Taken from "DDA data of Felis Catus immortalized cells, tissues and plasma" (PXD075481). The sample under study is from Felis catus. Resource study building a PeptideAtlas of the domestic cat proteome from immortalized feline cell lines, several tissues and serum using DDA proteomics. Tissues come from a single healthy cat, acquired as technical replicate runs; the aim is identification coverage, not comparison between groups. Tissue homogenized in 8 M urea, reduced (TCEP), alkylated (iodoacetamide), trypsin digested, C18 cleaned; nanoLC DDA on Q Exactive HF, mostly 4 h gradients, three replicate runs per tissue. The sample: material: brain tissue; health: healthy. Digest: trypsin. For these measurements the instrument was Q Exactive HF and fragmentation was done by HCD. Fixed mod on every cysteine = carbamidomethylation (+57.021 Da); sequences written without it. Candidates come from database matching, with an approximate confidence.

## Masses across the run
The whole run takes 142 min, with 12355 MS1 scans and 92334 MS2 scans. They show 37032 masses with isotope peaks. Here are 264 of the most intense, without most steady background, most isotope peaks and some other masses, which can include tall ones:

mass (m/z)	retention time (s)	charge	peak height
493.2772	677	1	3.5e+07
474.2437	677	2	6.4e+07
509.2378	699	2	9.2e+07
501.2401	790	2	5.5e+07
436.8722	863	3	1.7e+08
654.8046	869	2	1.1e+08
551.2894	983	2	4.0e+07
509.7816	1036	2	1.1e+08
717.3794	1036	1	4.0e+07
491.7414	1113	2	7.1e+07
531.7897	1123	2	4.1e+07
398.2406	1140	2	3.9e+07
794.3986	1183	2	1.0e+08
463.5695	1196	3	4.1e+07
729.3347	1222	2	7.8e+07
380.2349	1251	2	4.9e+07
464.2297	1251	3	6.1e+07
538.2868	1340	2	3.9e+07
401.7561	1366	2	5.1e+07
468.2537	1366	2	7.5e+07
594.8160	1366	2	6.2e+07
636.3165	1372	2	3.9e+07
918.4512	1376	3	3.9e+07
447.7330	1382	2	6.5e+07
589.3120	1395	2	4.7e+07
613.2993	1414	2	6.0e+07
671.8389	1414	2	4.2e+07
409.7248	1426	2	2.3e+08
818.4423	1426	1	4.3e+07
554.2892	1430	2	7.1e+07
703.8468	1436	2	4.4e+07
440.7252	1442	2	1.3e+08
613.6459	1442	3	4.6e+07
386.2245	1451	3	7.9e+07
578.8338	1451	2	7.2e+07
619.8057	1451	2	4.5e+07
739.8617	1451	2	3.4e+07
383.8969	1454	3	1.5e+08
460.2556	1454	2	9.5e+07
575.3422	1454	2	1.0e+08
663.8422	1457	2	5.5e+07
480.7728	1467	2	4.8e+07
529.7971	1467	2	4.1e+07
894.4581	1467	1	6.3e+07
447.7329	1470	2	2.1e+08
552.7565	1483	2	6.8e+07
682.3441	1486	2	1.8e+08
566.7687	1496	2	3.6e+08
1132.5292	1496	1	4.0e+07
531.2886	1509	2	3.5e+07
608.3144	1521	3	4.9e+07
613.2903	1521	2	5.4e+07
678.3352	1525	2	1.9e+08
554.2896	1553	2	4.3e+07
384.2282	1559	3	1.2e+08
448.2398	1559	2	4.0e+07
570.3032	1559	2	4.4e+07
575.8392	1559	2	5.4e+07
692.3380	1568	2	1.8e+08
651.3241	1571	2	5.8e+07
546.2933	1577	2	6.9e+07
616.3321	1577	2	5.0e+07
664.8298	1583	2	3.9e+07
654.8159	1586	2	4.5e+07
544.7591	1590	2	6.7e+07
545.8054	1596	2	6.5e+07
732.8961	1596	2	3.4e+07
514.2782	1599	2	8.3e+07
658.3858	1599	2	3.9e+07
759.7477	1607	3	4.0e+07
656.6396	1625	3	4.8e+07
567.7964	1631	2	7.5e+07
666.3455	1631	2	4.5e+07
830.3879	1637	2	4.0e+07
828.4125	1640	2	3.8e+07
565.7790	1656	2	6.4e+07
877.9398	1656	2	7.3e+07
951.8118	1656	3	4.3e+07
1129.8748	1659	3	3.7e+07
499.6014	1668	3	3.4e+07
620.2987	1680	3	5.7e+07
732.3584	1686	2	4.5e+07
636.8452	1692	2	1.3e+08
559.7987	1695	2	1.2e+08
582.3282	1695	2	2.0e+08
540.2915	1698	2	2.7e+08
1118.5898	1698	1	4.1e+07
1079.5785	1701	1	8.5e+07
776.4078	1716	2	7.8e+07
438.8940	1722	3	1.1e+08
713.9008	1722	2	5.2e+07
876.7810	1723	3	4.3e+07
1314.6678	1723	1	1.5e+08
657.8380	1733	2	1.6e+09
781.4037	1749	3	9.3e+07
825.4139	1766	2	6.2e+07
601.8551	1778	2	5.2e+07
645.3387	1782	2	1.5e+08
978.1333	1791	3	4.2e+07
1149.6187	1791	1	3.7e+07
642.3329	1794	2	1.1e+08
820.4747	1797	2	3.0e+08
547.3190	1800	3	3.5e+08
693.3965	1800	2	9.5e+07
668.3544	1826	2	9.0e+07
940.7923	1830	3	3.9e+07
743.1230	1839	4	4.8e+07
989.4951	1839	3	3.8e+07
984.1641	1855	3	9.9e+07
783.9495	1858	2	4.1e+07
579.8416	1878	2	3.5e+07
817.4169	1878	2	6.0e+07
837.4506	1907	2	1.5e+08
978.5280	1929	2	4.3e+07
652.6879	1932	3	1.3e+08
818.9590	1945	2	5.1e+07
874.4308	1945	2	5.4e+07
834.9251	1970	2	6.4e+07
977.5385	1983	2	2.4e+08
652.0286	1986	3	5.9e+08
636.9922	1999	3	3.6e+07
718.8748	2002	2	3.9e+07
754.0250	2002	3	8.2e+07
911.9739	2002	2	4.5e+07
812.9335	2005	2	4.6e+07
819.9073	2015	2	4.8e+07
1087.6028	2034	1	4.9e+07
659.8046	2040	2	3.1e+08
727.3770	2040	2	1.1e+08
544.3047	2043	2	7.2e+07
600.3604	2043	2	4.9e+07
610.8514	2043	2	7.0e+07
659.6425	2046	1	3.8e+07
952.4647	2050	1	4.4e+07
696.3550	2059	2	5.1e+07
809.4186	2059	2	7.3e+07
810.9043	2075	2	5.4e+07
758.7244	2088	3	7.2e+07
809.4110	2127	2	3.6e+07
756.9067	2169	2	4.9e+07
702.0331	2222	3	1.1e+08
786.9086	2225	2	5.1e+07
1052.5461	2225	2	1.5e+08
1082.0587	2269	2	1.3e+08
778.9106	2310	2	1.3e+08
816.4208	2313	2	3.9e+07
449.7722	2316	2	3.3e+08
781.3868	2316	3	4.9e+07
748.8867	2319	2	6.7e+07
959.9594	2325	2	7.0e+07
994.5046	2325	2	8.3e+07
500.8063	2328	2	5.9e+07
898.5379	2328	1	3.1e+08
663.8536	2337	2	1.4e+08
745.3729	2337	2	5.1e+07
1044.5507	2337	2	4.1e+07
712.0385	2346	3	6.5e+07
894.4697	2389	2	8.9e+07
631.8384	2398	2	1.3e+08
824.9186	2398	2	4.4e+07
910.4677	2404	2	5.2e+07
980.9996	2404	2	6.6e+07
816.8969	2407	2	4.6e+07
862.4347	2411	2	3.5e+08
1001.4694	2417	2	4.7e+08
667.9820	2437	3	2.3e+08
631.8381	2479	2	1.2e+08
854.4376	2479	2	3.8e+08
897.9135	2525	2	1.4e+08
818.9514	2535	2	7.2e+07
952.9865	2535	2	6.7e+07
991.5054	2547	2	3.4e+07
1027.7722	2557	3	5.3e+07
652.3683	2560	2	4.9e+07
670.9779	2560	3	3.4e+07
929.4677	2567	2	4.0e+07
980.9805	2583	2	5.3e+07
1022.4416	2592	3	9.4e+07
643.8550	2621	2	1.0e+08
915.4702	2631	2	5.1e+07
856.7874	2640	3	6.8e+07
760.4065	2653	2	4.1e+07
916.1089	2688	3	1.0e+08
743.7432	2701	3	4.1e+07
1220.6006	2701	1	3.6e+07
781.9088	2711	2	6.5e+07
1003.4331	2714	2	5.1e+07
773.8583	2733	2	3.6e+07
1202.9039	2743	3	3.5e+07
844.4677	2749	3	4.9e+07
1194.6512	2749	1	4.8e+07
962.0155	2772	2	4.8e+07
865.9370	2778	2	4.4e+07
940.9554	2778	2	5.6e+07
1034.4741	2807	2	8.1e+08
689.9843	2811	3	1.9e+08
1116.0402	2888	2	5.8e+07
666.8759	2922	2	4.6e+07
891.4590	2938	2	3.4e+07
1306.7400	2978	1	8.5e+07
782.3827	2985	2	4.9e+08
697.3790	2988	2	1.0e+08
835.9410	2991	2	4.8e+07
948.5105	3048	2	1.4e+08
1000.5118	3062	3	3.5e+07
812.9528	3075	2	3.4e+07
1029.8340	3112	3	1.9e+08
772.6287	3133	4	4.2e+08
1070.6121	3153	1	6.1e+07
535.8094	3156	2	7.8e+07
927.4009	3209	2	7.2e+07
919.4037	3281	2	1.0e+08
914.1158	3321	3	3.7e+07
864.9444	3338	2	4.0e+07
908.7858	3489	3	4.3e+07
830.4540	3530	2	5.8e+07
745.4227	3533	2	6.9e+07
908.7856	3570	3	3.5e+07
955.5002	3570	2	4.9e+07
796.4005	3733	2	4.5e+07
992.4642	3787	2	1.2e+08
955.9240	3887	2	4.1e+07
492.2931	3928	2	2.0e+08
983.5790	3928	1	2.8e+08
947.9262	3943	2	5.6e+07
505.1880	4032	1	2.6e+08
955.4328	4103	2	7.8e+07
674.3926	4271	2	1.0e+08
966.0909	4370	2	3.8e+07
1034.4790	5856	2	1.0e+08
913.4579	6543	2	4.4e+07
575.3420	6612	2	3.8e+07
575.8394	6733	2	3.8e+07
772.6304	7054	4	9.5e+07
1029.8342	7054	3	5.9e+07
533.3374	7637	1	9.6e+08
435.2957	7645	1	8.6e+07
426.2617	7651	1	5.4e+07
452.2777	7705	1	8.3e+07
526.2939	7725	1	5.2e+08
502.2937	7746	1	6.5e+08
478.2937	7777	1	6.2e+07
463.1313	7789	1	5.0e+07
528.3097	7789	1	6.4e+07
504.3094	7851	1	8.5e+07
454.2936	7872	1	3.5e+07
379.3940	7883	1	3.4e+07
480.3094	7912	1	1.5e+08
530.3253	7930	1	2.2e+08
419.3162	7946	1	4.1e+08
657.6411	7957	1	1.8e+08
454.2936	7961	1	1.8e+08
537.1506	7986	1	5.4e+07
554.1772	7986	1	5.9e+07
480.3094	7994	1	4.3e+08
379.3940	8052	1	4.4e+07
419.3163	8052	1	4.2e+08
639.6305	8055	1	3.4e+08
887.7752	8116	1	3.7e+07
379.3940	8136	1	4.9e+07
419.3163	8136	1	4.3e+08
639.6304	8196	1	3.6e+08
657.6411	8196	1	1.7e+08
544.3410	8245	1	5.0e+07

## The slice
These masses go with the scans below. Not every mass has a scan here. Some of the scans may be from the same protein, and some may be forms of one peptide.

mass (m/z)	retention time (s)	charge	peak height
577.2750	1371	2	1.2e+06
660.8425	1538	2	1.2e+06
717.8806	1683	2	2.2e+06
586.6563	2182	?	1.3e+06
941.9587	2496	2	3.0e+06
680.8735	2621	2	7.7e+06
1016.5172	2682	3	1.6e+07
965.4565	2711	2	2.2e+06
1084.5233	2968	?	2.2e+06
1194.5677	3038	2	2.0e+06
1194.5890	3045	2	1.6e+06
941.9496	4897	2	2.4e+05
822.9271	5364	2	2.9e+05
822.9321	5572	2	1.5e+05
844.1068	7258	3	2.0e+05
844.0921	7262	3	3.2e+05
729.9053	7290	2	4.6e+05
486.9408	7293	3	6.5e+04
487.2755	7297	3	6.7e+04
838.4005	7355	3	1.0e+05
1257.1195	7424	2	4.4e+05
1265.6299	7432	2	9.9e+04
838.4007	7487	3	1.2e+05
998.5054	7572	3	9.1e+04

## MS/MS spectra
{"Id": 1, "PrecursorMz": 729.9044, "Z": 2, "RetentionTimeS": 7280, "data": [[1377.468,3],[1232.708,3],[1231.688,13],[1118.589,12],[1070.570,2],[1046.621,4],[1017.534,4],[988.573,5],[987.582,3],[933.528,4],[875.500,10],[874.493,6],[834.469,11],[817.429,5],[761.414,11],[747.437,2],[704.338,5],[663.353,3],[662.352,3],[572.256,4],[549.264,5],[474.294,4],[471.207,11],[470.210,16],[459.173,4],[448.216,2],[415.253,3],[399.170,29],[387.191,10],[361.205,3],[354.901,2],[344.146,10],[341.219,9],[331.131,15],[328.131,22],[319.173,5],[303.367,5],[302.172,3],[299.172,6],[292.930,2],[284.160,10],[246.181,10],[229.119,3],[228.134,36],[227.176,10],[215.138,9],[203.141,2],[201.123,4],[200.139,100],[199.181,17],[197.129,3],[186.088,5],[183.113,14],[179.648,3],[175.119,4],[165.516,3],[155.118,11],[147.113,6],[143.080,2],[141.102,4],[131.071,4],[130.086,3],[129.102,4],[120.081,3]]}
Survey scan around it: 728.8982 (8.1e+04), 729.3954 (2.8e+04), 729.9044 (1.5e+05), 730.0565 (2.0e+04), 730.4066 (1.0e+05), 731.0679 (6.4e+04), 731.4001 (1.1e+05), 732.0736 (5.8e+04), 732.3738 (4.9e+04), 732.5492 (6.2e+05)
Peak identities: y1+ at 147.11, y2+ at 246.18, y3+ at 361.21, y4+ at 474.29, y6+ at 704.34, y7+ at 817.43, y9+ at 1017.53, y10+ at 1118.59, y11+ at 1231.69, b2+ at 228.13, b3+ at 341.22, y1-H2O+ at 129.10, y1-NH3+ at 130.09, a2+ at 200.14, int(ITS-H2O) at 284.16, int(ITS) at 302.17, int(IDD) at 344.15, int(IITS) at 415.25, int(DDLD) at 459.17
ID: NIITSIIDDLDVK
How sure: 99%
From: VWFA domain-containing protein (COL6A6, A0ABI7ZNB0)

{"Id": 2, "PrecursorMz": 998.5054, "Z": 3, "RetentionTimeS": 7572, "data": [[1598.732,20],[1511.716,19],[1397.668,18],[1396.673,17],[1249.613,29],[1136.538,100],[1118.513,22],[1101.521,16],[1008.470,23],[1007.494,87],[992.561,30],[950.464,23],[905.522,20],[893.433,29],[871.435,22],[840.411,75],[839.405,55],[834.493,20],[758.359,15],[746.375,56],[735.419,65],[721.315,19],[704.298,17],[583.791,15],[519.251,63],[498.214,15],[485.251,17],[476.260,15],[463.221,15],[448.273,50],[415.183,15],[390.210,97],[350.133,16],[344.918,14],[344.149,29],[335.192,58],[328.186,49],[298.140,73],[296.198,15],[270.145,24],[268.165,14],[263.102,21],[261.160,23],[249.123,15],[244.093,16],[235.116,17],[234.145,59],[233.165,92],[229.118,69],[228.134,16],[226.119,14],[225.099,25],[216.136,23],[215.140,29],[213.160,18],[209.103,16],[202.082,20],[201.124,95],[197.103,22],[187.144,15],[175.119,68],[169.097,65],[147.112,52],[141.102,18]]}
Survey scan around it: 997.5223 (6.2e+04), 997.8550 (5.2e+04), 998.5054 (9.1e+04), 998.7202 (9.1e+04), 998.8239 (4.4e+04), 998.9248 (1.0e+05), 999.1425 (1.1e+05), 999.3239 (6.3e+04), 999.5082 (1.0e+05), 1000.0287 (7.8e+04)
Peak identities: y1+ at 175.12, y3+ at 390.21, y4+ at 519.25, y6+ at 746.38, y7+ at 893.43, y8+ at 1007.49, y9+ at 1136.54, y10+ at 1249.61, y11+ at 1396.67, y12+ at 1511.72, y13+ at 1598.73, y9-H2O+ at 1118.51, b2-H2O+ at 169.10, int(SDF) at 350.13, y11+ iso1 at 1397.67
ID: VSNSDFVALTTFLSDFIENFNIESQR
How sure: 90%
From: VWFA domain-containing protein (COL6A6, A0ABI7ZNB0)

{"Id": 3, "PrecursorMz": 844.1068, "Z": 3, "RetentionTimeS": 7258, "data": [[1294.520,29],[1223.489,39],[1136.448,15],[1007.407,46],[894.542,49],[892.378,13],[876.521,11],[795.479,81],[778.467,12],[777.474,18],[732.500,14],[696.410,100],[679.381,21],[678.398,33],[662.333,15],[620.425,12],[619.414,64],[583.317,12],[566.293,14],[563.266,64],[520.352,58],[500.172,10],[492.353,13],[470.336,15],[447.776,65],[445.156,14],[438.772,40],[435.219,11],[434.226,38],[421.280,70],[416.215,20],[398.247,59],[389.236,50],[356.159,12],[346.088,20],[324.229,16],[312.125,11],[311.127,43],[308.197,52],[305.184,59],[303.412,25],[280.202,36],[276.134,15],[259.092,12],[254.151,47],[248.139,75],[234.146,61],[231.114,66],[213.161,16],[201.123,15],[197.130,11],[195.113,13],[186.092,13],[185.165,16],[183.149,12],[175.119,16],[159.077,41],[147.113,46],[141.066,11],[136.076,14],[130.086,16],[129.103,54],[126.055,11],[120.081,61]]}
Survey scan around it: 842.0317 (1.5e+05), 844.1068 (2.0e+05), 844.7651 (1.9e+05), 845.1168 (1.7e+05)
Peak identities: y1+ at 147.11, y2+ at 234.15, y3+ at 305.18, y4+ at 434.23, y5+ at 563.27, y6+ at 662.33, y8+ at 892.38, y9+ at 1007.41, y10+ at 1136.45, y11+ at 1223.49, y12+ at 1294.52, b2+ at 276.13, b5+ at 583.32, b6+ at 696.41, b7+ at 795.48, b8+ at 894.54, y1-H2O+ at 129.10, y1-NH3+ at 130.09, y4-H2O+ at 416.22, b3-NH3+ at 356.16, b5-NH3+ at 566.29, b6-H2O+ at 678.40, b6-NH3+ at 679.38, b7-H2O+ at 777.47, b8-H2O+ at 876.52, a2+ at 248.14, int(AS-H2O) at 141.07, int(AS) at 159.08, int(LV-CO) at 185.17, int(PP) at 195.11, int(LV) at 213.16, int(EE) at 259.09, int(PPI) at 308.20, int(PIL) at 324.23, int(DDD) at 346.09, int(PPIL) at 421.28, int(DDDV) at 445.16, int(PPILV) at 520.35, int(PPILVV) at 619.41, immonium F at 120.08
ID: QFPPILVVLASAASEDDDVEEASK
How sure: 90%
From: VWFA domain-containing protein (COL6A6, A0ABI7ZNB0)

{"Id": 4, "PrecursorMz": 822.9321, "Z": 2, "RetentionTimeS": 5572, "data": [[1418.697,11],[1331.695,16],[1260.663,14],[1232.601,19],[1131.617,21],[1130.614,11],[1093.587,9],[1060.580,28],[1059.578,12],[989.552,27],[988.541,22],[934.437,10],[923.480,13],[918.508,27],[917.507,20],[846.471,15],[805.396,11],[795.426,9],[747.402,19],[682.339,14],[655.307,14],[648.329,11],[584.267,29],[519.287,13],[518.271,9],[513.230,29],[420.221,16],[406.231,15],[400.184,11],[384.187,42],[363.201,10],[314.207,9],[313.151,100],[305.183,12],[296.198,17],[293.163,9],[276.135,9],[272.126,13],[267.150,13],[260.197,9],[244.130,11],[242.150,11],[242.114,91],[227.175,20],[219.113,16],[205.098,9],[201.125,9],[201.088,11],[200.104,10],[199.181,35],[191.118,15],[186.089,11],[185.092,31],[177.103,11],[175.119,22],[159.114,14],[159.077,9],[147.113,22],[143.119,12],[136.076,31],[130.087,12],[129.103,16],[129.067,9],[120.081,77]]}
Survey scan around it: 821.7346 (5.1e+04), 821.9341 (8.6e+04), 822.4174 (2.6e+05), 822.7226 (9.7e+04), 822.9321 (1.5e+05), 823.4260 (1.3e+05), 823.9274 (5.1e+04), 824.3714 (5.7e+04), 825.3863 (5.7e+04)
Peak identities: y1+ at 147.11, y2+ at 260.20, y7+ at 805.40, y8+ at 934.44, y11+ at 1232.60, y13+ at 1418.70, b2+ at 227.18, b3+ at 314.21, y1-H2O+ at 129.10, y1-NH3+ at 130.09, b3-H2O+ at 296.20, a2+ at 199.18
ID: IISVGLQEASEEELK
How sure: 99%
From: VWFA domain-containing protein (COL6A6, A0ABI7ZNB0)
Probably mixed in: FAGQM[Oxidation]GIQLFETSAK (2+), giving b2+ at 219.11, b3+ at 276.14, y3+ at 305.18, y4+ at 406.23, y6+ at 682.34, y7+ at 795.43, y8+ at 923.48, y10+ at 1093.59

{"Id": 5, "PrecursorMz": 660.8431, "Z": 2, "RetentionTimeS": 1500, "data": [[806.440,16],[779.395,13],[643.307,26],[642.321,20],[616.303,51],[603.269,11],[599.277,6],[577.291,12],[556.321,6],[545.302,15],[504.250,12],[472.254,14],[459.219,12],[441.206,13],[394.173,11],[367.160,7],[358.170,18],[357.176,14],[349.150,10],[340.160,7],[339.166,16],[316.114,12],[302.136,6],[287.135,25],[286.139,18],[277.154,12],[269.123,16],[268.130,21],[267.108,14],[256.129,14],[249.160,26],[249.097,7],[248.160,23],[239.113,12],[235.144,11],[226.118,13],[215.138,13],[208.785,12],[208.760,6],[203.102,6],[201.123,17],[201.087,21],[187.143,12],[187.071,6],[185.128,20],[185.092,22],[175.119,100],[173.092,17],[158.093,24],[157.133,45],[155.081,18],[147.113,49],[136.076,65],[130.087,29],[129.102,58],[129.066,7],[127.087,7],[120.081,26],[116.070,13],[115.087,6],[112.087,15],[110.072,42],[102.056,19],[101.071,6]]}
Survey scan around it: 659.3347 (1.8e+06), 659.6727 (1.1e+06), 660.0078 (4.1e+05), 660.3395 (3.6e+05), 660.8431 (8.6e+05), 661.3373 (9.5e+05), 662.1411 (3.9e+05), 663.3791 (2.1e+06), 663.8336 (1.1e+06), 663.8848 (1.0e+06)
Peak identities: y1+ at 147.11, y2+ at 248.16, y8++ at 504.25, b2+ at 185.13, y1-H2O+ at 129.10, y1-NH3+ at 130.09, y7-CH4SO+ at 806.44, y8-CH4SO++ at 472.25, y10-H2O++ at 616.30, a2+ at 157.13, immonium E at 102.06, immonium H at 110.07, immonium F at 120.08
ID: ALEHTNIM[Oxidation]FTK
How sure: 99%
From: VWFA domain-containing protein (COL6A6, A0ABI7ZNB0)

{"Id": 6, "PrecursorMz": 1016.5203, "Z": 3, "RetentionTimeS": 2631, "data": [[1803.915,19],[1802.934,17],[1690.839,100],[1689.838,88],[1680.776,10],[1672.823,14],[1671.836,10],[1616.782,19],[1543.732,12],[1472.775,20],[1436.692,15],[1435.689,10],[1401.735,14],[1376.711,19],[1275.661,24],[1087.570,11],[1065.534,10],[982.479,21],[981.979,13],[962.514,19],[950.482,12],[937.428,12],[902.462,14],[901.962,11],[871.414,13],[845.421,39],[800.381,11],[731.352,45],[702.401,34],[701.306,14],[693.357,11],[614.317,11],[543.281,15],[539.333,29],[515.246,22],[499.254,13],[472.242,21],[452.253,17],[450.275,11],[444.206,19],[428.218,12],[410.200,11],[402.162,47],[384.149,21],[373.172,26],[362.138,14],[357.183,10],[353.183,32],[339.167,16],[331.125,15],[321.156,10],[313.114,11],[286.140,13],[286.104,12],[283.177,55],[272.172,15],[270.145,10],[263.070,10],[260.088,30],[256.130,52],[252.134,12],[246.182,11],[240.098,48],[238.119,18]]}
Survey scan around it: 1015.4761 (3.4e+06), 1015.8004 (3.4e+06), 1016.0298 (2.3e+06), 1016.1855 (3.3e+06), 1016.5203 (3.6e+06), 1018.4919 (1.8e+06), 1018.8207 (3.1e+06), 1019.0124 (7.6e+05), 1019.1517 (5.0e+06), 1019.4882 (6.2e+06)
Peak identities: y2+ at 246.18, y4+ at 450.28, y6+ at 693.36, y8+ at 937.43, y9+ at 1065.53, y11+ at 1275.66, y12+ at 1376.71, y15+ at 1689.84, y15++ at 845.42, y16+ at 1802.93, y16++ at 901.96, y15-H2O+ at 1671.84, y15-NH3+ at 1672.82, b3-H2O+ at 256.13, b4-H2O+ at 353.18, int(TPA-H2O) at 252.13, int(TPA) at 270.15, int(DVA) at 286.14, int(KED) at 373.17, int(PASTA) at 428.22, int(PASTAA) at 499.25, y16++ iso1 at 902.46, y15+ iso1 at 1690.84
ID: ATTPASTAASDVAVIPTDTPLKEDNEGFVK as its M+2 isotope
How sure: 90%
From: Sperm associated antigen 9 (SPAG9, A0ABI7Y9C1)

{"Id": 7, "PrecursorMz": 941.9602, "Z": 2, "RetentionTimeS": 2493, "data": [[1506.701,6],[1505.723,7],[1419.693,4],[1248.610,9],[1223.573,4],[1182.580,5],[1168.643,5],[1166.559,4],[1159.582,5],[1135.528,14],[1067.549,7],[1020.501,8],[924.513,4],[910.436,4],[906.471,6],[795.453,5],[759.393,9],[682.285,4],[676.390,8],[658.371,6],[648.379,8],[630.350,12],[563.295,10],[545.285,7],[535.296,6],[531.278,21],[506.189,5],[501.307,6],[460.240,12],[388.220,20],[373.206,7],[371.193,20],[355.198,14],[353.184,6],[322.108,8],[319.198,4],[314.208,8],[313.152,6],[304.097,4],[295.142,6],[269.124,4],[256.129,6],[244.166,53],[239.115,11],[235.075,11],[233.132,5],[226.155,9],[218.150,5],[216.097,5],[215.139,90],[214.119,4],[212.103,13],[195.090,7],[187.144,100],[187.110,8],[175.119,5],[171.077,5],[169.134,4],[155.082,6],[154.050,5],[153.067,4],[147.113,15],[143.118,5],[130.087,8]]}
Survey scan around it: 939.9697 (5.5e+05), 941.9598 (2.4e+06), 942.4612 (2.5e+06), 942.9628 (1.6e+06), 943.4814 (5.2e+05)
Peak identities: y1+ at 147.11, y2+ at 244.17, y3+ at 373.21, y4+ at 460.24, y5+ at 531.28, y6+ at 630.35, y7+ at 759.39, y9+ at 1020.50, y10+ at 1135.53, y11+ at 1248.61, b2+ at 215.14, b3+ at 314.21, y1-NH3+ at 130.09, y2-H2O+ at 226.16, y3-H2O+ at 355.20, y14-CH4SO+ at 1505.72, a2+ at 187.14, int(VS) at 187.11, int(SM[Oxidation]) at 235.08, int(SSM[Oxidation]-H2O) at 304.10, int(SSM[Oxidation]) at 322.11, int(DNFE) at 506.19
ID: TLVSSM[Oxidation]IDNFEVASEPK
How sure: 99%
From: VWFA domain-containing protein (COL6A6, A0ABI7ZNB0)

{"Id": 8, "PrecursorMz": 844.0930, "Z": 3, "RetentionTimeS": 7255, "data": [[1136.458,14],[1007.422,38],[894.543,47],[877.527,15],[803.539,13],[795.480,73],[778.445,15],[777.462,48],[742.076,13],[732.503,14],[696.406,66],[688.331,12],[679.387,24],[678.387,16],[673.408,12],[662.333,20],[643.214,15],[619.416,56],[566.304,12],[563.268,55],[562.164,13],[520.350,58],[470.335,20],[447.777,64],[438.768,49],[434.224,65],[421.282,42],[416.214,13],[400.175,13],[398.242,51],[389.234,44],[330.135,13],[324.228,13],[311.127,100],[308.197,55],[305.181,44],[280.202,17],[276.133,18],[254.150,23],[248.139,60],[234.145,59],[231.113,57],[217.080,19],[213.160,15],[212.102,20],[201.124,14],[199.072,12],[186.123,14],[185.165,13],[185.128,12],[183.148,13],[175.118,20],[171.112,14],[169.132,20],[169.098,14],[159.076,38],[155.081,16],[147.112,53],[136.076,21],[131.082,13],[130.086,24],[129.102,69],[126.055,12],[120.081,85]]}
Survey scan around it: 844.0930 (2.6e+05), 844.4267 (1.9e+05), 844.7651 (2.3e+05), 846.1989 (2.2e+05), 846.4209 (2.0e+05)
Same precursor as scan 3 and at about the same time. Recurring here: scan 3's y1+, y2+, y3+, y4+, y5+, y6+, y9+ and y10+.
Peak identities: y1+ at 147.11, y2+ at 234.15, y3+ at 305.18, y4+ at 434.22, y5+ at 563.27, y6+ at 662.33, y9+ at 1007.42, y10+ at 1136.46, b2+ at 276.13, b6+ at 696.41, b7+ at 795.48, b8+ at 894.54, y1-H2O+ at 129.10, y1-NH3+ at 130.09, y4-H2O+ at 416.21, b6-NH3+ at 679.39, b7-H2O+ at 777.46, b7-NH3+ at 778.45, a2+ at 248.14, int(AS-CO) at 131.08, int(AS) at 159.08, int(LA) at 185.13, int(LV-CO) at 185.17, int(SE-H2O) at 199.07, int(LV) at 213.16, int(SE) at 217.08, int(PPI) at 308.20, int(PIL) at 324.23, int(PPIL) at 421.28, int(PPILV) at 520.35, int(PPILVV) at 619.42, immonium F at 120.08
ID: QFPPILVVLASAASEDDDVEEASK
How sure: 99%
From: VWFA domain-containing protein (COL6A6, A0ABI7ZNB0)

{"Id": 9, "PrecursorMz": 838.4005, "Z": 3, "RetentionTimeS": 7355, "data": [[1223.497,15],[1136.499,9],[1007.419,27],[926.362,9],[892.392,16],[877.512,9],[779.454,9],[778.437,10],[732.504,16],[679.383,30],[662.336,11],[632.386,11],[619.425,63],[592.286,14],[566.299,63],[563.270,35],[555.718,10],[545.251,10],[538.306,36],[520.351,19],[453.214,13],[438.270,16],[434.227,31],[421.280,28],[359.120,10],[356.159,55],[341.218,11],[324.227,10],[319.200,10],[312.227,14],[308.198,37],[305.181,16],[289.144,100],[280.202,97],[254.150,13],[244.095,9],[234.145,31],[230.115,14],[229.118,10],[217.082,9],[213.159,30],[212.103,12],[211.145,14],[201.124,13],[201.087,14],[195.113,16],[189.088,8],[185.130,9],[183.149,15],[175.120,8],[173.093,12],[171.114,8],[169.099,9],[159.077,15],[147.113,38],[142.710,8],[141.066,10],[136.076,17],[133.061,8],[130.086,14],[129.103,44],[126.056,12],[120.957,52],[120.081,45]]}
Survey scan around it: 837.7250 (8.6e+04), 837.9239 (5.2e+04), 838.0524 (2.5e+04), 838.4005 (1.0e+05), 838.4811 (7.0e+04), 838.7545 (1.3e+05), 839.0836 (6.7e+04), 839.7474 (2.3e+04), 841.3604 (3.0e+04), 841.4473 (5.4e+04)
Compared with scan 8, the neutral mass is about 17.08 Da lighter. Recurring here: that scan's y1+, y2+, y3+, y4+, y5+, y6+ and y9+.
Peak identities: y1+ at 147.11, y2+ at 234.15, y3+ at 305.18, y4+ at 434.23, y5+ at 563.27, y6+ at 662.34, y8+ at 892.39, y9+ at 1007.42, y11+ at 1223.50, b3+ at 356.16, b4+ at 453.21, b5+ at 566.30, b6+ at 679.38, b8+ at 877.51, y1-H2O+ at 129.10, y1-NH3+ at 130.09, a5+ at 538.31, int(ASA-H2O) at 212.10, int(ASA) at 230.12, int(PPI) at 308.20, int(LVV) at 312.23, int(PIL) at 324.23, int(PPIL) at 421.28, int(PPILV) at 520.35, immonium F at 120.08
ID: [Gln->pyro-Glu]-QFPPILVVLASAASEDDDVEEASK
How sure: 90%
From: VWFA domain-containing protein (COL6A6, A0ABI7ZNB0)

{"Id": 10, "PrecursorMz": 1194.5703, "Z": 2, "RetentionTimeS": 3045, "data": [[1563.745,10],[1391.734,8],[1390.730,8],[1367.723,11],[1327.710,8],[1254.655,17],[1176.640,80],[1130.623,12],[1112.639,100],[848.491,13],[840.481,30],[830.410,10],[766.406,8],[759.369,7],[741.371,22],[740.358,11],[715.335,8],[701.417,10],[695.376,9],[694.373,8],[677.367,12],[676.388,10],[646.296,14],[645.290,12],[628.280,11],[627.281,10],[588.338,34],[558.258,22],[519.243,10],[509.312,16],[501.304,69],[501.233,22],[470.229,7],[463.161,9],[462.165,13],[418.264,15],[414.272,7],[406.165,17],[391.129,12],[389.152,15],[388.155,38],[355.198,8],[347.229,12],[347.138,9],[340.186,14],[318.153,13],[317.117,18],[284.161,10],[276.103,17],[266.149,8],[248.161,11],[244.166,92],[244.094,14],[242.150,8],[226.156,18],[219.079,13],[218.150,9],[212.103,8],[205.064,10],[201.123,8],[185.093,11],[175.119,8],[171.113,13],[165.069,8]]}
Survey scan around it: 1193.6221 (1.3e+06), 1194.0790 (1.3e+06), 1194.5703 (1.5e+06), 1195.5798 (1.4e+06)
Peak identities: y2+ at 218.15, y5+ at 501.30, y8+ at 840.48, y12+ at 1254.66, b2+ at 205.06, y2-NH3+ at 201.12
ID: M[Oxidation]GDEGGESELLGEDLPLEPSVAK
How sure: 90%
From: Sperm associated antigen 9 (SPAG9, A0ABI7Y9C1)

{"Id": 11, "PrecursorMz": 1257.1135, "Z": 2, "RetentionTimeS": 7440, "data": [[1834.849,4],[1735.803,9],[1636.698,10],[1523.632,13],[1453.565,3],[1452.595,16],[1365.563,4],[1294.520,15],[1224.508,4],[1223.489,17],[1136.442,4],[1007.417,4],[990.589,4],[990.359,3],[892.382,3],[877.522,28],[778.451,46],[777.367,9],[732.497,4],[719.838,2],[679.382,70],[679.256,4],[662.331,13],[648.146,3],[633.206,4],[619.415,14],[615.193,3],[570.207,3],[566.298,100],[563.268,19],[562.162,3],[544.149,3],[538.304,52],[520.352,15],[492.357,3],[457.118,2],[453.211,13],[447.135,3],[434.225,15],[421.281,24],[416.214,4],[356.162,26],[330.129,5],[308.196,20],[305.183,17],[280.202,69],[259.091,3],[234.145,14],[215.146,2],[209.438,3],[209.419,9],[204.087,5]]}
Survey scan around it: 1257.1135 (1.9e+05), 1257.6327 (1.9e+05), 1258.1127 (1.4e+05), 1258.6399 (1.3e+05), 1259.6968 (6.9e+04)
Same neutral mass as scan 9, in a different charge state. The peaks in common include scan 9's y2+, y3+, y4+, y5+, y6+, y8+, y9+ and y11+.
Peak identities: y2+ at 234.15, y3+ at 305.18, y4+ at 434.23, y5+ at 563.27, y6+ at 662.33, y7+ at 777.37, y8+ at 892.38, y9+ at 1007.42, y10+ at 1136.44, y11+ at 1223.49, y12+ at 1294.52, y13+ at 1365.56, y14+ at 1452.60, y15+ at 1523.63, y16+ at 1636.70, y17+ at 1735.80, y18+ at 1834.85, b3+ at 356.16, b4+ at 453.21, b5+ at 566.30, b6+ at 679.38, b7+ at 778.45, b8+ at 877.52, b9+ at 990.59, y4-H2O+ at 416.21, a5+ at 538.30, int(EE) at 259.09, int(PPI) at 308.20, int(DDV) at 330.13, int(PPIL) at 421.28, int(SEDD) at 447.14, int(PPILV) at 520.35, int(PPILVV) at 619.42
ID: [Gln->pyro-Glu]-QFPPILVVLASAASEDDDVEEASK
How sure: 99%
From: VWFA domain-containing protein (COL6A6, A0ABI7ZNB0)

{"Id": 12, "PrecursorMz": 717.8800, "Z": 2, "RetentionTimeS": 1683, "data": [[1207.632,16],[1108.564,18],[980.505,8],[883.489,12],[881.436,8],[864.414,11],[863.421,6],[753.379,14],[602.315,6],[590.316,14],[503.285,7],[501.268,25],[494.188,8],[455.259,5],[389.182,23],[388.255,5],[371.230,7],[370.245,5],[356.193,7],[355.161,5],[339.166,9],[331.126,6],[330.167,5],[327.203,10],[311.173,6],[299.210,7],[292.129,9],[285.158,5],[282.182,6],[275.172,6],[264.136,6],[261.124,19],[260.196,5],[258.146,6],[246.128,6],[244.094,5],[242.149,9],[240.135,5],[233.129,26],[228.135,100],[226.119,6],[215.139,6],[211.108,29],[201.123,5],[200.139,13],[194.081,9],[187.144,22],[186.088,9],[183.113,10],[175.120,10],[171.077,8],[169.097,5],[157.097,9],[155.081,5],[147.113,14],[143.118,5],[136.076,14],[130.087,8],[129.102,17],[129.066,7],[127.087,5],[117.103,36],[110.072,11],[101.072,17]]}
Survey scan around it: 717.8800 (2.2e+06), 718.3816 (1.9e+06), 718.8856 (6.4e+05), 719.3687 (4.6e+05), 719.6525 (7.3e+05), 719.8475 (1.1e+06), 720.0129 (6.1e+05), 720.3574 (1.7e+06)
Peak identities: y1+ at 147.11, y2+ at 260.20, y3+ at 388.26, y4+ at 503.29, y5+ at 590.32, y6+ at 753.38, y7+ at 881.44, y8+ at 980.51, y10+ at 1108.56, y11+ at 1207.63, b2+ at 228.14, b3+ at 327.20, b5+ at 455.26, y1-H2O+ at 129.10, y1-NH3+ at 130.09, y3-H2O+ at 370.25, y3-NH3+ at 371.23, y7-H2O+ at 863.42, y7-NH3+ at 864.41, b2-NH3+ at 211.11, a2+ at 200.14, a3+ at 299.21, int(GA) at 129.07, int(VG) at 157.10, int(QI) at 242.15, int(DQ) at 244.09, int(QY-CO) at 264.14, int(QVG) at 285.16, int(QY) at 292.13, int(SDQ) at 331.13, int(QVGA) at 356.19, int(QYSD) at 494.19, immonium Q at 101.07, immonium Y at 136.08
ID: VQVGAVQYSDQIK
How sure: 99%
From: VWFA domain-containing protein (COL6A6, A0ABI7ZNB0)
Probably mixed in: PYQYPALTPEQK (2+), giving b2+ at 261.12, y2+ at 275.17, b3+ at 389.18, y4+ at 501.27, y5+ at 602.32, y8+ at 883.49

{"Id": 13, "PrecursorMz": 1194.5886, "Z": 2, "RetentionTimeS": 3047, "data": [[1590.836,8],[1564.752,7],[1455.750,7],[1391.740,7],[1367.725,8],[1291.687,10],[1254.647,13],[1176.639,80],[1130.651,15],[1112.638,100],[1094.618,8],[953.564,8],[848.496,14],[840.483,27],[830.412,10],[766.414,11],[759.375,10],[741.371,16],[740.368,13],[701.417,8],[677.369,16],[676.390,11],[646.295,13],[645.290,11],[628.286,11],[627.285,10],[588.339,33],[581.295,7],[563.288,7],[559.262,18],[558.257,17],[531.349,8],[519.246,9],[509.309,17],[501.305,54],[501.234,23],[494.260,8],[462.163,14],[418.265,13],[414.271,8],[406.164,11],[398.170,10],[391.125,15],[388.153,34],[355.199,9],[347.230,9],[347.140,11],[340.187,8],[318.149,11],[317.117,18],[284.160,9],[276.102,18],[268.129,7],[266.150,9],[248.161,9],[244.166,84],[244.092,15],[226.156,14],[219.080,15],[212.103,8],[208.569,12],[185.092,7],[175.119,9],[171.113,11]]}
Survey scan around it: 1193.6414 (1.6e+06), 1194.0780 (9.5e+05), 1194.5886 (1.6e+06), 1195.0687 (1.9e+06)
Same precursor as scan 10 and at about the same time. The peaks in common include scan 10's y5+, y8+ and y12+.
Peak identities: y5+ at 501.31, y8+ at 840.48, y9+ at 953.56, y12+ at 1254.65, y13+ at 1367.73
ID: M[Oxidation]GDEGGESELLGEDLPLEPSVAK
How sure: 60%
Lower-ranked matches: GGEQAERRAAGSAVSQPSHHSLR (prob. 10%); something unlisted (prob. 30%)
From: Sperm associated antigen 9 (SPAG9, A0ABI7Y9C1), if the peptide is right

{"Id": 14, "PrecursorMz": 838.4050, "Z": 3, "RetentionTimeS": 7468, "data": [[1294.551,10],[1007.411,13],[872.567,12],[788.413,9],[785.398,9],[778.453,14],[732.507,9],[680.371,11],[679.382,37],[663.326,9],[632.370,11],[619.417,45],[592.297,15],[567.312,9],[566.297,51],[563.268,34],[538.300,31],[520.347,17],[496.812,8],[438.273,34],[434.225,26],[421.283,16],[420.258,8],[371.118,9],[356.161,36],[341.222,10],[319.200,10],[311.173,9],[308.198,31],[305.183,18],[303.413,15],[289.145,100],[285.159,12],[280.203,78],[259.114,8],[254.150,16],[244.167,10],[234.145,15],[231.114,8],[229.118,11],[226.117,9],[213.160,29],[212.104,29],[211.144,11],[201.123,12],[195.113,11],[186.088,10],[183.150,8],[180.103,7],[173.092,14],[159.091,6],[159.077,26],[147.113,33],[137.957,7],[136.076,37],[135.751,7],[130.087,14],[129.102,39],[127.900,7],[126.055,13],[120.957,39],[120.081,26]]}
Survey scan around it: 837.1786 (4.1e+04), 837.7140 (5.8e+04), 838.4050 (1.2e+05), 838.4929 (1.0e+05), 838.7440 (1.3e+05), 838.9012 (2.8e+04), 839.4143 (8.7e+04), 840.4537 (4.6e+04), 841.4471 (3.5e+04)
Same precursor as scan 9, but 2 min later. Shared peaks include that scan's b5+, b6+, y1+, y2+, y3+, y4+, y5+ and y9+.
Peak identities: y1+ at 147.11, y2+ at 234.15, y3+ at 305.18, y4+ at 434.23, y5+ at 563.27, y9+ at 1007.41, b3+ at 356.16, b5+ at 566.30, b6+ at 679.38, b7+ at 778.45, y1-H2O+ at 129.10, y1-NH3+ at 130.09, a2+ at 231.11, a5+ at 538.30, int(PPI) at 308.20, int(PPIL) at 421.28, int(PPILV) at 520.35, int(PPILVV) at 619.42, immonium F at 120.08
ID: [Gln->pyro-Glu]-QFPPILVVLASAASEDDDVEEASK
How sure: 90%
From: VWFA domain-containing protein (COL6A6, A0ABI7ZNB0)

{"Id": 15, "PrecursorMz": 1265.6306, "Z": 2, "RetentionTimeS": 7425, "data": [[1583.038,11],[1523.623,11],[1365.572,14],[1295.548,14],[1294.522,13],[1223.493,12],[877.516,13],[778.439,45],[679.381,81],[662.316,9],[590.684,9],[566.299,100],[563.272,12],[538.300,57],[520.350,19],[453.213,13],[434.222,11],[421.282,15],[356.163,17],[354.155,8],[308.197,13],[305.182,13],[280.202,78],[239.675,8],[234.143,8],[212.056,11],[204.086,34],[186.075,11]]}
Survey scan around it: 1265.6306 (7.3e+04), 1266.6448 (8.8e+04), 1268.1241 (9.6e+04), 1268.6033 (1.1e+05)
The same neutral mass as scan 8, at another charge, but 3 min later. Recurring here: scan 8's y2+, y3+, y4+ and y5+.
Peak identities: y2+ at 234.14, y3+ at 305.18, y4+ at 434.22, y5+ at 563.27, y11+ at 1223.49, y12+ at 1294.52, y13+ at 1365.57, y15+ at 1523.62, b3-NH3+ at 356.16, b4-NH3+ at 453.21, b5-NH3+ at 566.30, b6-NH3+ at 679.38, b7-NH3+ at 778.44, b8-NH3+ at 877.52, int(PPI) at 308.20, int(PPIL) at 421.28, int(PPILV) at 520.35
ID: QFPPILVVLASAASEDDDVEEASK
How sure: 90%
From: VWFA domain-containing protein (COL6A6, A0ABI7ZNB0)

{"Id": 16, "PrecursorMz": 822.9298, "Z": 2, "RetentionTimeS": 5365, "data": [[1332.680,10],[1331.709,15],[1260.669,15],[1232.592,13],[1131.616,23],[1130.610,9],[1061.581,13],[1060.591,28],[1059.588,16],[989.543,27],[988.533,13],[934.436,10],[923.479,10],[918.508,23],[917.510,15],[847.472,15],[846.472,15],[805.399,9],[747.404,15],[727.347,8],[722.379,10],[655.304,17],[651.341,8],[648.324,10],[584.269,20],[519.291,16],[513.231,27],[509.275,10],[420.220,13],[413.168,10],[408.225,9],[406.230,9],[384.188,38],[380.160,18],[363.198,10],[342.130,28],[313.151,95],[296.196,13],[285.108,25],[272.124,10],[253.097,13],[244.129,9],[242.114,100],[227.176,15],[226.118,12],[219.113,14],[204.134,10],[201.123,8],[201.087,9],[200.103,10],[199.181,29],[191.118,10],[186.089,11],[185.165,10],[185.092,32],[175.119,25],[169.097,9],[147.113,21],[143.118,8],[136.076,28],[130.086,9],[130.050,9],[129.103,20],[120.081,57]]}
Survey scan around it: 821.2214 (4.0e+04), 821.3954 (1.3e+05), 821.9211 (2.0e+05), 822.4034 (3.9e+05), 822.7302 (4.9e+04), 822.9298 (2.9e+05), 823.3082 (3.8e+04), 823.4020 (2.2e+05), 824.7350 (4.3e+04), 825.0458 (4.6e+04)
The same precursor as scan 4, but 3 min earlier. The peaks in common include that scan's b2+, y1+, y7+, y8+ and y11+.
Peak identities: y1+ at 147.11, y7+ at 805.40, y8+ at 934.44, y11+ at 1232.59, b2+ at 227.18, y1-H2O+ at 129.10, y1-NH3+ at 130.09, b3-H2O+ at 296.20, a2+ at 199.18
ID: IISVGLQEASEEELK
How sure: 90%
From: VWFA domain-containing protein (COL6A6, A0ABI7ZNB0)

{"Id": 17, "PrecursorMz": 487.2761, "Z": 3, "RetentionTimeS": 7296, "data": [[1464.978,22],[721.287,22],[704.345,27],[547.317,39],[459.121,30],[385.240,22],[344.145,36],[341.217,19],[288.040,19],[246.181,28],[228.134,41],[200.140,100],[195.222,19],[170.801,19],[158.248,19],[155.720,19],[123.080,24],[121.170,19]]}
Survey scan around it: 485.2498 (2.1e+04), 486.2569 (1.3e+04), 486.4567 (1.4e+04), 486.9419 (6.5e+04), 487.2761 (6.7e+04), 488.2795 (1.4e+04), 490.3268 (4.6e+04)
Peak identities: y2+ at 246.18, y6+ at 704.35, b2+ at 228.13, b3+ at 341.22, a2+ at 200.14, int(IDD) at 344.15
ID: NIITSIIDDLDVK as its M+1 isotope
How sure: 85%
Lower-ranked matches: something unlisted (prob. 15%)
From: VWFA domain-containing protein (COL6A6, A0ABI7ZNB0)

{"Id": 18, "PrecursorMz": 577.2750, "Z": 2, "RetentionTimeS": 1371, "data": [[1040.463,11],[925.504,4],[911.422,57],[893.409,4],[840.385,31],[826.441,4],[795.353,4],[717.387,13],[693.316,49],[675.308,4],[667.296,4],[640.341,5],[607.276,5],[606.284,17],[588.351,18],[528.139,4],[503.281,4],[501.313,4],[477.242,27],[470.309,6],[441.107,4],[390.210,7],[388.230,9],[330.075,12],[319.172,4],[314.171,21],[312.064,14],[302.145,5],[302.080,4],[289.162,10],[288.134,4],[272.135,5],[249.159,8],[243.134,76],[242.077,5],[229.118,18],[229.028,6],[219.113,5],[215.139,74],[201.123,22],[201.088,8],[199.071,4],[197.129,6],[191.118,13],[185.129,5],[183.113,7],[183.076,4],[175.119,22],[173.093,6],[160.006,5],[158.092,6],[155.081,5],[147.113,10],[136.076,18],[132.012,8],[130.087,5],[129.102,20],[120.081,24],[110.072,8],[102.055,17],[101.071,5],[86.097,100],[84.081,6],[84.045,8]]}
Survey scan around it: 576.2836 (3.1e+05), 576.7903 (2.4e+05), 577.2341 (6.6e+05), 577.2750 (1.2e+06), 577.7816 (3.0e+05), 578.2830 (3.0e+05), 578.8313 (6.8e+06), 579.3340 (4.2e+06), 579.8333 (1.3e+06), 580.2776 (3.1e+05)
Peak identities: y1+ at 175.12, y3+ at 319.17, y4+ at 390.21, y5+ at 477.24, y6+ at 606.28, y7+ at 693.32, y8+ at 840.39, y9+ at 911.42, y10+ at 1040.46, b2+ at 243.13, b3+ at 314.17, y1-NH3+ at 158.09, y3-NH3+ at 302.15, y7-H2O+ at 675.31, y9-H2O+ at 893.41, a2+ at 215.14, int(EA-CO) at 173.09, int(EA-H2O) at 183.08, int(AF-CO) at 191.12, int(EA) at 201.09, int(AF) at 219.11, immonium E-H2O at 84.05, immonium L/I at 86.10, immonium E at 102.06, immonium F at 120.08
ID: LEAFSESAGSR
How sure: 99%
From: VWFA domain-containing protein (COL6A6, A0ABI7ZNB0)

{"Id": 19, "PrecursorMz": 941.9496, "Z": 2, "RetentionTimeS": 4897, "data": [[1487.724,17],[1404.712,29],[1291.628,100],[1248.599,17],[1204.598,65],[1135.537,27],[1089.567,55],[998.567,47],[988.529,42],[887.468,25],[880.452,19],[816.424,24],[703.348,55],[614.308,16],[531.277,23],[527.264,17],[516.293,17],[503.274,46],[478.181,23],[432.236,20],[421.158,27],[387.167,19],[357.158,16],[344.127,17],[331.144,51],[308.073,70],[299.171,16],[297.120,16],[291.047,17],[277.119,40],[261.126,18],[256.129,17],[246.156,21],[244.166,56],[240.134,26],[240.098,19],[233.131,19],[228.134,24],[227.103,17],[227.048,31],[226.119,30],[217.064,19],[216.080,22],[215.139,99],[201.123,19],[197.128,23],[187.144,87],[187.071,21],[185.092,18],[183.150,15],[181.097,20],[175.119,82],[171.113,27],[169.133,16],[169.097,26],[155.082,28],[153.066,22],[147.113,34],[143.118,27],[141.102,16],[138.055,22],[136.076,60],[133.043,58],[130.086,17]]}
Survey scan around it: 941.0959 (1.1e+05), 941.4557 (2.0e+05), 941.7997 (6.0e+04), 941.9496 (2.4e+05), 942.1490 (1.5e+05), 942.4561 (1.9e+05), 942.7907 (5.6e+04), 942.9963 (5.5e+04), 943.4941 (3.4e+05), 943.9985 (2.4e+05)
The same precursor as scan 7, but 40 min later. Shared peaks include that scan's b2+, y1+, y2+ and y5+.
Peak identities: y1+ at 147.11, y2+ at 244.17, y5+ at 531.28, b2+ at 215.14, y1-NH3+ at 130.09, b2-H2O+ at 197.13, a2+ at 187.14
ID: TLVSSM[Oxidation]IDNFEVASEPK
How sure: 90%
From: VWFA domain-containing protein (COL6A6, A0ABI7ZNB0)

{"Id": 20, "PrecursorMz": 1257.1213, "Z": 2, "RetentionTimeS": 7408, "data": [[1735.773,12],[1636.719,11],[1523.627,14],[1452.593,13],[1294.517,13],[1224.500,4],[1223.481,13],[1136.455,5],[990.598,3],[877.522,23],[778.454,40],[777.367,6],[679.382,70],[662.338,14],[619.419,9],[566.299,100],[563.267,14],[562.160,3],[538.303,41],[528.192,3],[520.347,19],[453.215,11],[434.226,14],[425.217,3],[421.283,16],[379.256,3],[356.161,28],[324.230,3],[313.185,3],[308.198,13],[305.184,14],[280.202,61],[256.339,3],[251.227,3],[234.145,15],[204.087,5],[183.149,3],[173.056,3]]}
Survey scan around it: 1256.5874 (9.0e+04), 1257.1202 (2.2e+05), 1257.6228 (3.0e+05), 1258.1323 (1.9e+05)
Same precursor as scan 11. Shared peaks include that scan's y7+, y10+, y11+, y12+, y14+, y15+, y16+ and y17+.
Peak identities: y2+ at 234.15, y3+ at 305.18, y4+ at 434.23, y5+ at 563.27, y6+ at 662.34, y7+ at 777.37, y10+ at 1136.46, y11+ at 1223.48, y12+ at 1294.52, y14+ at 1452.59, y15+ at 1523.63, y16+ at 1636.72, y17+ at 1735.77, b3+ at 356.16, b4+ at 453.22, b5+ at 566.30, b6+ at 679.38, b7+ at 778.45, b8+ at 877.52, b9+ at 990.60, a4+ at 425.22, a5+ at 538.30, int(PPI) at 308.20, int(PIL) at 324.23, int(PPIL) at 421.28, int(PPILV) at 520.35, int(PPILVV) at 619.42
ID: [Gln->pyro-Glu]-QFPPILVVLASAASEDDDVEEASK
How sure: 99%
From: VWFA domain-containing protein (COL6A6, A0ABI7ZNB0)

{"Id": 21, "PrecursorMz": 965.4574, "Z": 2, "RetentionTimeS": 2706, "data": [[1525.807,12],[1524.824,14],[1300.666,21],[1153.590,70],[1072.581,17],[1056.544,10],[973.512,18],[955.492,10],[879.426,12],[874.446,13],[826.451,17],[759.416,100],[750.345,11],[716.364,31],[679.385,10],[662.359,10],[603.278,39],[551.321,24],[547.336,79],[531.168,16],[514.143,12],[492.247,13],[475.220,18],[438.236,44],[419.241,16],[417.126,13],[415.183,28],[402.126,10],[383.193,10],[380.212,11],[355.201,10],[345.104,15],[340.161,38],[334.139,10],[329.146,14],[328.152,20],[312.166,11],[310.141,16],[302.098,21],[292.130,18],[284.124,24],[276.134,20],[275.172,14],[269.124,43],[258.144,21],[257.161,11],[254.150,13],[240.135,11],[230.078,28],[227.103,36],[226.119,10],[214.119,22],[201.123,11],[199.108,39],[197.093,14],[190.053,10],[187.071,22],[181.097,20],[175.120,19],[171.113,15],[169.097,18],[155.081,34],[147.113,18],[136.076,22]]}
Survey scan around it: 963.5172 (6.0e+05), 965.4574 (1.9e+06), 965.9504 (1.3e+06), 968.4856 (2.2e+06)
Peak identities: y1+ at 147.11, y2+ at 275.17, y3+ at 438.24, y4+ at 551.32, y5+ at 679.39, y6+ at 826.45, y7+ at 955.49, y8+ at 1056.54, y9+ at 1153.59, y10+ at 1300.67, b2+ at 214.12, b3+ at 329.15, y2-H2O+ at 257.16, y2-NH3+ at 258.14, y5-NH3+ at 662.36, b2-NH3+ at 197.09, int(DGE) at 302.10, int(PTE-H2O) at 310.14, int(PTE) at 328.15, int(GEF) at 334.14, int(NDD) at 345.10, int(NDDG) at 402.13, int(DDGE) at 417.13, int(EFPT) at 475.22, int(PTEFQ) at 603.28, int(PTEFQI) at 716.36, immonium Y at 136.08
ID: VNDDGEFPTEFQIYQK
How sure: 99%
From: VWFA domain-containing protein (COL6A6, A0ABI7ZNB0)

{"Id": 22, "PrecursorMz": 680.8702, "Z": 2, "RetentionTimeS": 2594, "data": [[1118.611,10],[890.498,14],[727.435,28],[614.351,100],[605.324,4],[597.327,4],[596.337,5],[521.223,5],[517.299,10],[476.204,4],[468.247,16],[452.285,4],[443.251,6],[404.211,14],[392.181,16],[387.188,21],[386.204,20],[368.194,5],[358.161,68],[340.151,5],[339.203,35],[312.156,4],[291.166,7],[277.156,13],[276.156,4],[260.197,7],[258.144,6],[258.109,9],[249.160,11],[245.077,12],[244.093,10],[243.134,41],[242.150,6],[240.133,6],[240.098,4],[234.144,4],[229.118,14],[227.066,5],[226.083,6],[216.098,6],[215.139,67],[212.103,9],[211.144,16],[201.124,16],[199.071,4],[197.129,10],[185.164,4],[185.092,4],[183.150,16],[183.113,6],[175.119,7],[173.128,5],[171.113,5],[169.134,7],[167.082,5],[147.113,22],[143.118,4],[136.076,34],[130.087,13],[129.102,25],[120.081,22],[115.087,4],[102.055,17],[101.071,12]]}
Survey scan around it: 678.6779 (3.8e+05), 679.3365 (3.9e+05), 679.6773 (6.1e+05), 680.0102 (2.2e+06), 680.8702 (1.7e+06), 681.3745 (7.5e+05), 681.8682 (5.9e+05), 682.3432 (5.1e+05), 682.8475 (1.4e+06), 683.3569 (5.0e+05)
Peak identities: y1+ at 147.11, y2+ at 276.16, y3+ at 404.21, y4+ at 517.30, y5+ at 614.35, y6+ at 727.44, y7+ at 890.50, y9+ at 1118.61, b2+ at 243.13, b3+ at 358.16, y1-H2O+ at 129.10, y1-NH3+ at 130.09, y2-H2O+ at 258.14, y3-H2O+ at 386.20, y3-NH3+ at 387.19, y5-H2O+ at 596.34, y5-NH3+ at 597.33, b3-H2O+ at 340.15, a2+ at 215.14, int(LP-CO) at 183.15, int(DL-CO) at 201.12, int(LP) at 211.14, int(ED-H2O) at 227.07, int(DL) at 229.12, int(QE-H2O) at 240.10, int(LQ) at 242.15, int(ED) at 245.08, int(LY-CO) at 249.16, int(QE) at 258.11, int(LY) at 277.16, int(PLQ) at 339.20, int(DLY) at 392.18, int(LPLQ) at 452.29, int(PLQE) at 468.25, int(EDLY) at 521.22, immonium Q at 101.07, immonium E at 102.06, immonium Y at 136.08
ID: LEDLYLPLQEK
How sure: 99%
From: VWFA domain-containing protein (COL6A6, A0ABI7ZNB0)

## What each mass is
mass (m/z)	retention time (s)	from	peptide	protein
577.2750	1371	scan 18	LEAFSESAGSR	COL6A6
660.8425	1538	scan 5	ALEHTNIM[Oxidation]FTK	COL6A6
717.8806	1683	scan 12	VQVGAVQYSDQIK	COL6A6
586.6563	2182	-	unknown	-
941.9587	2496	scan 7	TLVSSM[Oxidation]IDNFEVASEPK	COL6A6
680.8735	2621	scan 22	LEDLYLPLQEK	COL6A6
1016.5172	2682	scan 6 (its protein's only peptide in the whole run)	ATTPASTAASDVAVIPTDTPLKEDNEGFVK as its M+2 isotope	SPAG9 (rests on one peptide)
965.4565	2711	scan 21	VNDDGEFPTEFQIYQK	COL6A6
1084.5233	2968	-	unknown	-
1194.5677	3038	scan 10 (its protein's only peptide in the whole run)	M[Oxidation]GDEGGESELLGEDLPLEPSVAK	SPAG9 (rests on one peptide)
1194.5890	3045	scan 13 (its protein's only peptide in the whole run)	M[Oxidation]GDEGGESELLGEDLPLEPSVAK (uncertain)	SPAG9, if the peptide is right (rests on one peptide)
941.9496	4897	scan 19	TLVSSM[Oxidation]IDNFEVASEPK	COL6A6
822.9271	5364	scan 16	IISVGLQEASEEELK	COL6A6
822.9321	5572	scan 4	IISVGLQEASEEELK	COL6A6
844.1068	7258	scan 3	QFPPILVVLASAASEDDDVEEASK	COL6A6
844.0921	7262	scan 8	QFPPILVVLASAASEDDDVEEASK	COL6A6
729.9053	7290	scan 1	NIITSIIDDLDVK	COL6A6
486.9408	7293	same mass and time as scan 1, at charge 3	NIITSIIDDLDVK	COL6A6
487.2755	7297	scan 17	NIITSIIDDLDVK as its M+1 isotope	COL6A6
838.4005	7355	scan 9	[Gln->pyro-Glu]-QFPPILVVLASAASEDDDVEEASK	COL6A6
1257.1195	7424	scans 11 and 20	[Gln->pyro-Glu]-QFPPILVVLASAASEDDDVEEASK	COL6A6
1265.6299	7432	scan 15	QFPPILVVLASAASEDDDVEEASK	COL6A6
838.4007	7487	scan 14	[Gln->pyro-Glu]-QFPPILVVLASAASEDDDVEEASK	COL6A6
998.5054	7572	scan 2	VSNSDFVALTTFLSDFIENFNIESQR	COL6A6

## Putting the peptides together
- Scans 1, 2, 3, 4, 5, 7, 8, 9, 11, 12, 14, 15, 16, 17, 18, 19, 20, 21 and 22: 10 peptides of VWFA domain-containing protein (COL6A6, A0ABI7ZNB0). These scans cover residues 132-155, 164-178, 319-329, 475-487, 892-902, 976-986, 1012-1037, 1246-1261, 1776-1788 and 1979-1995 of its 2607 residues.
- Scans 6 and 10: 2 peptides of Sperm associated antigen 9 (SPAG9, A0ABI7Y9C1). These scans cover residues 260-289 and 1291-1313 of its 1329 residues. Scan 13 may belong here too.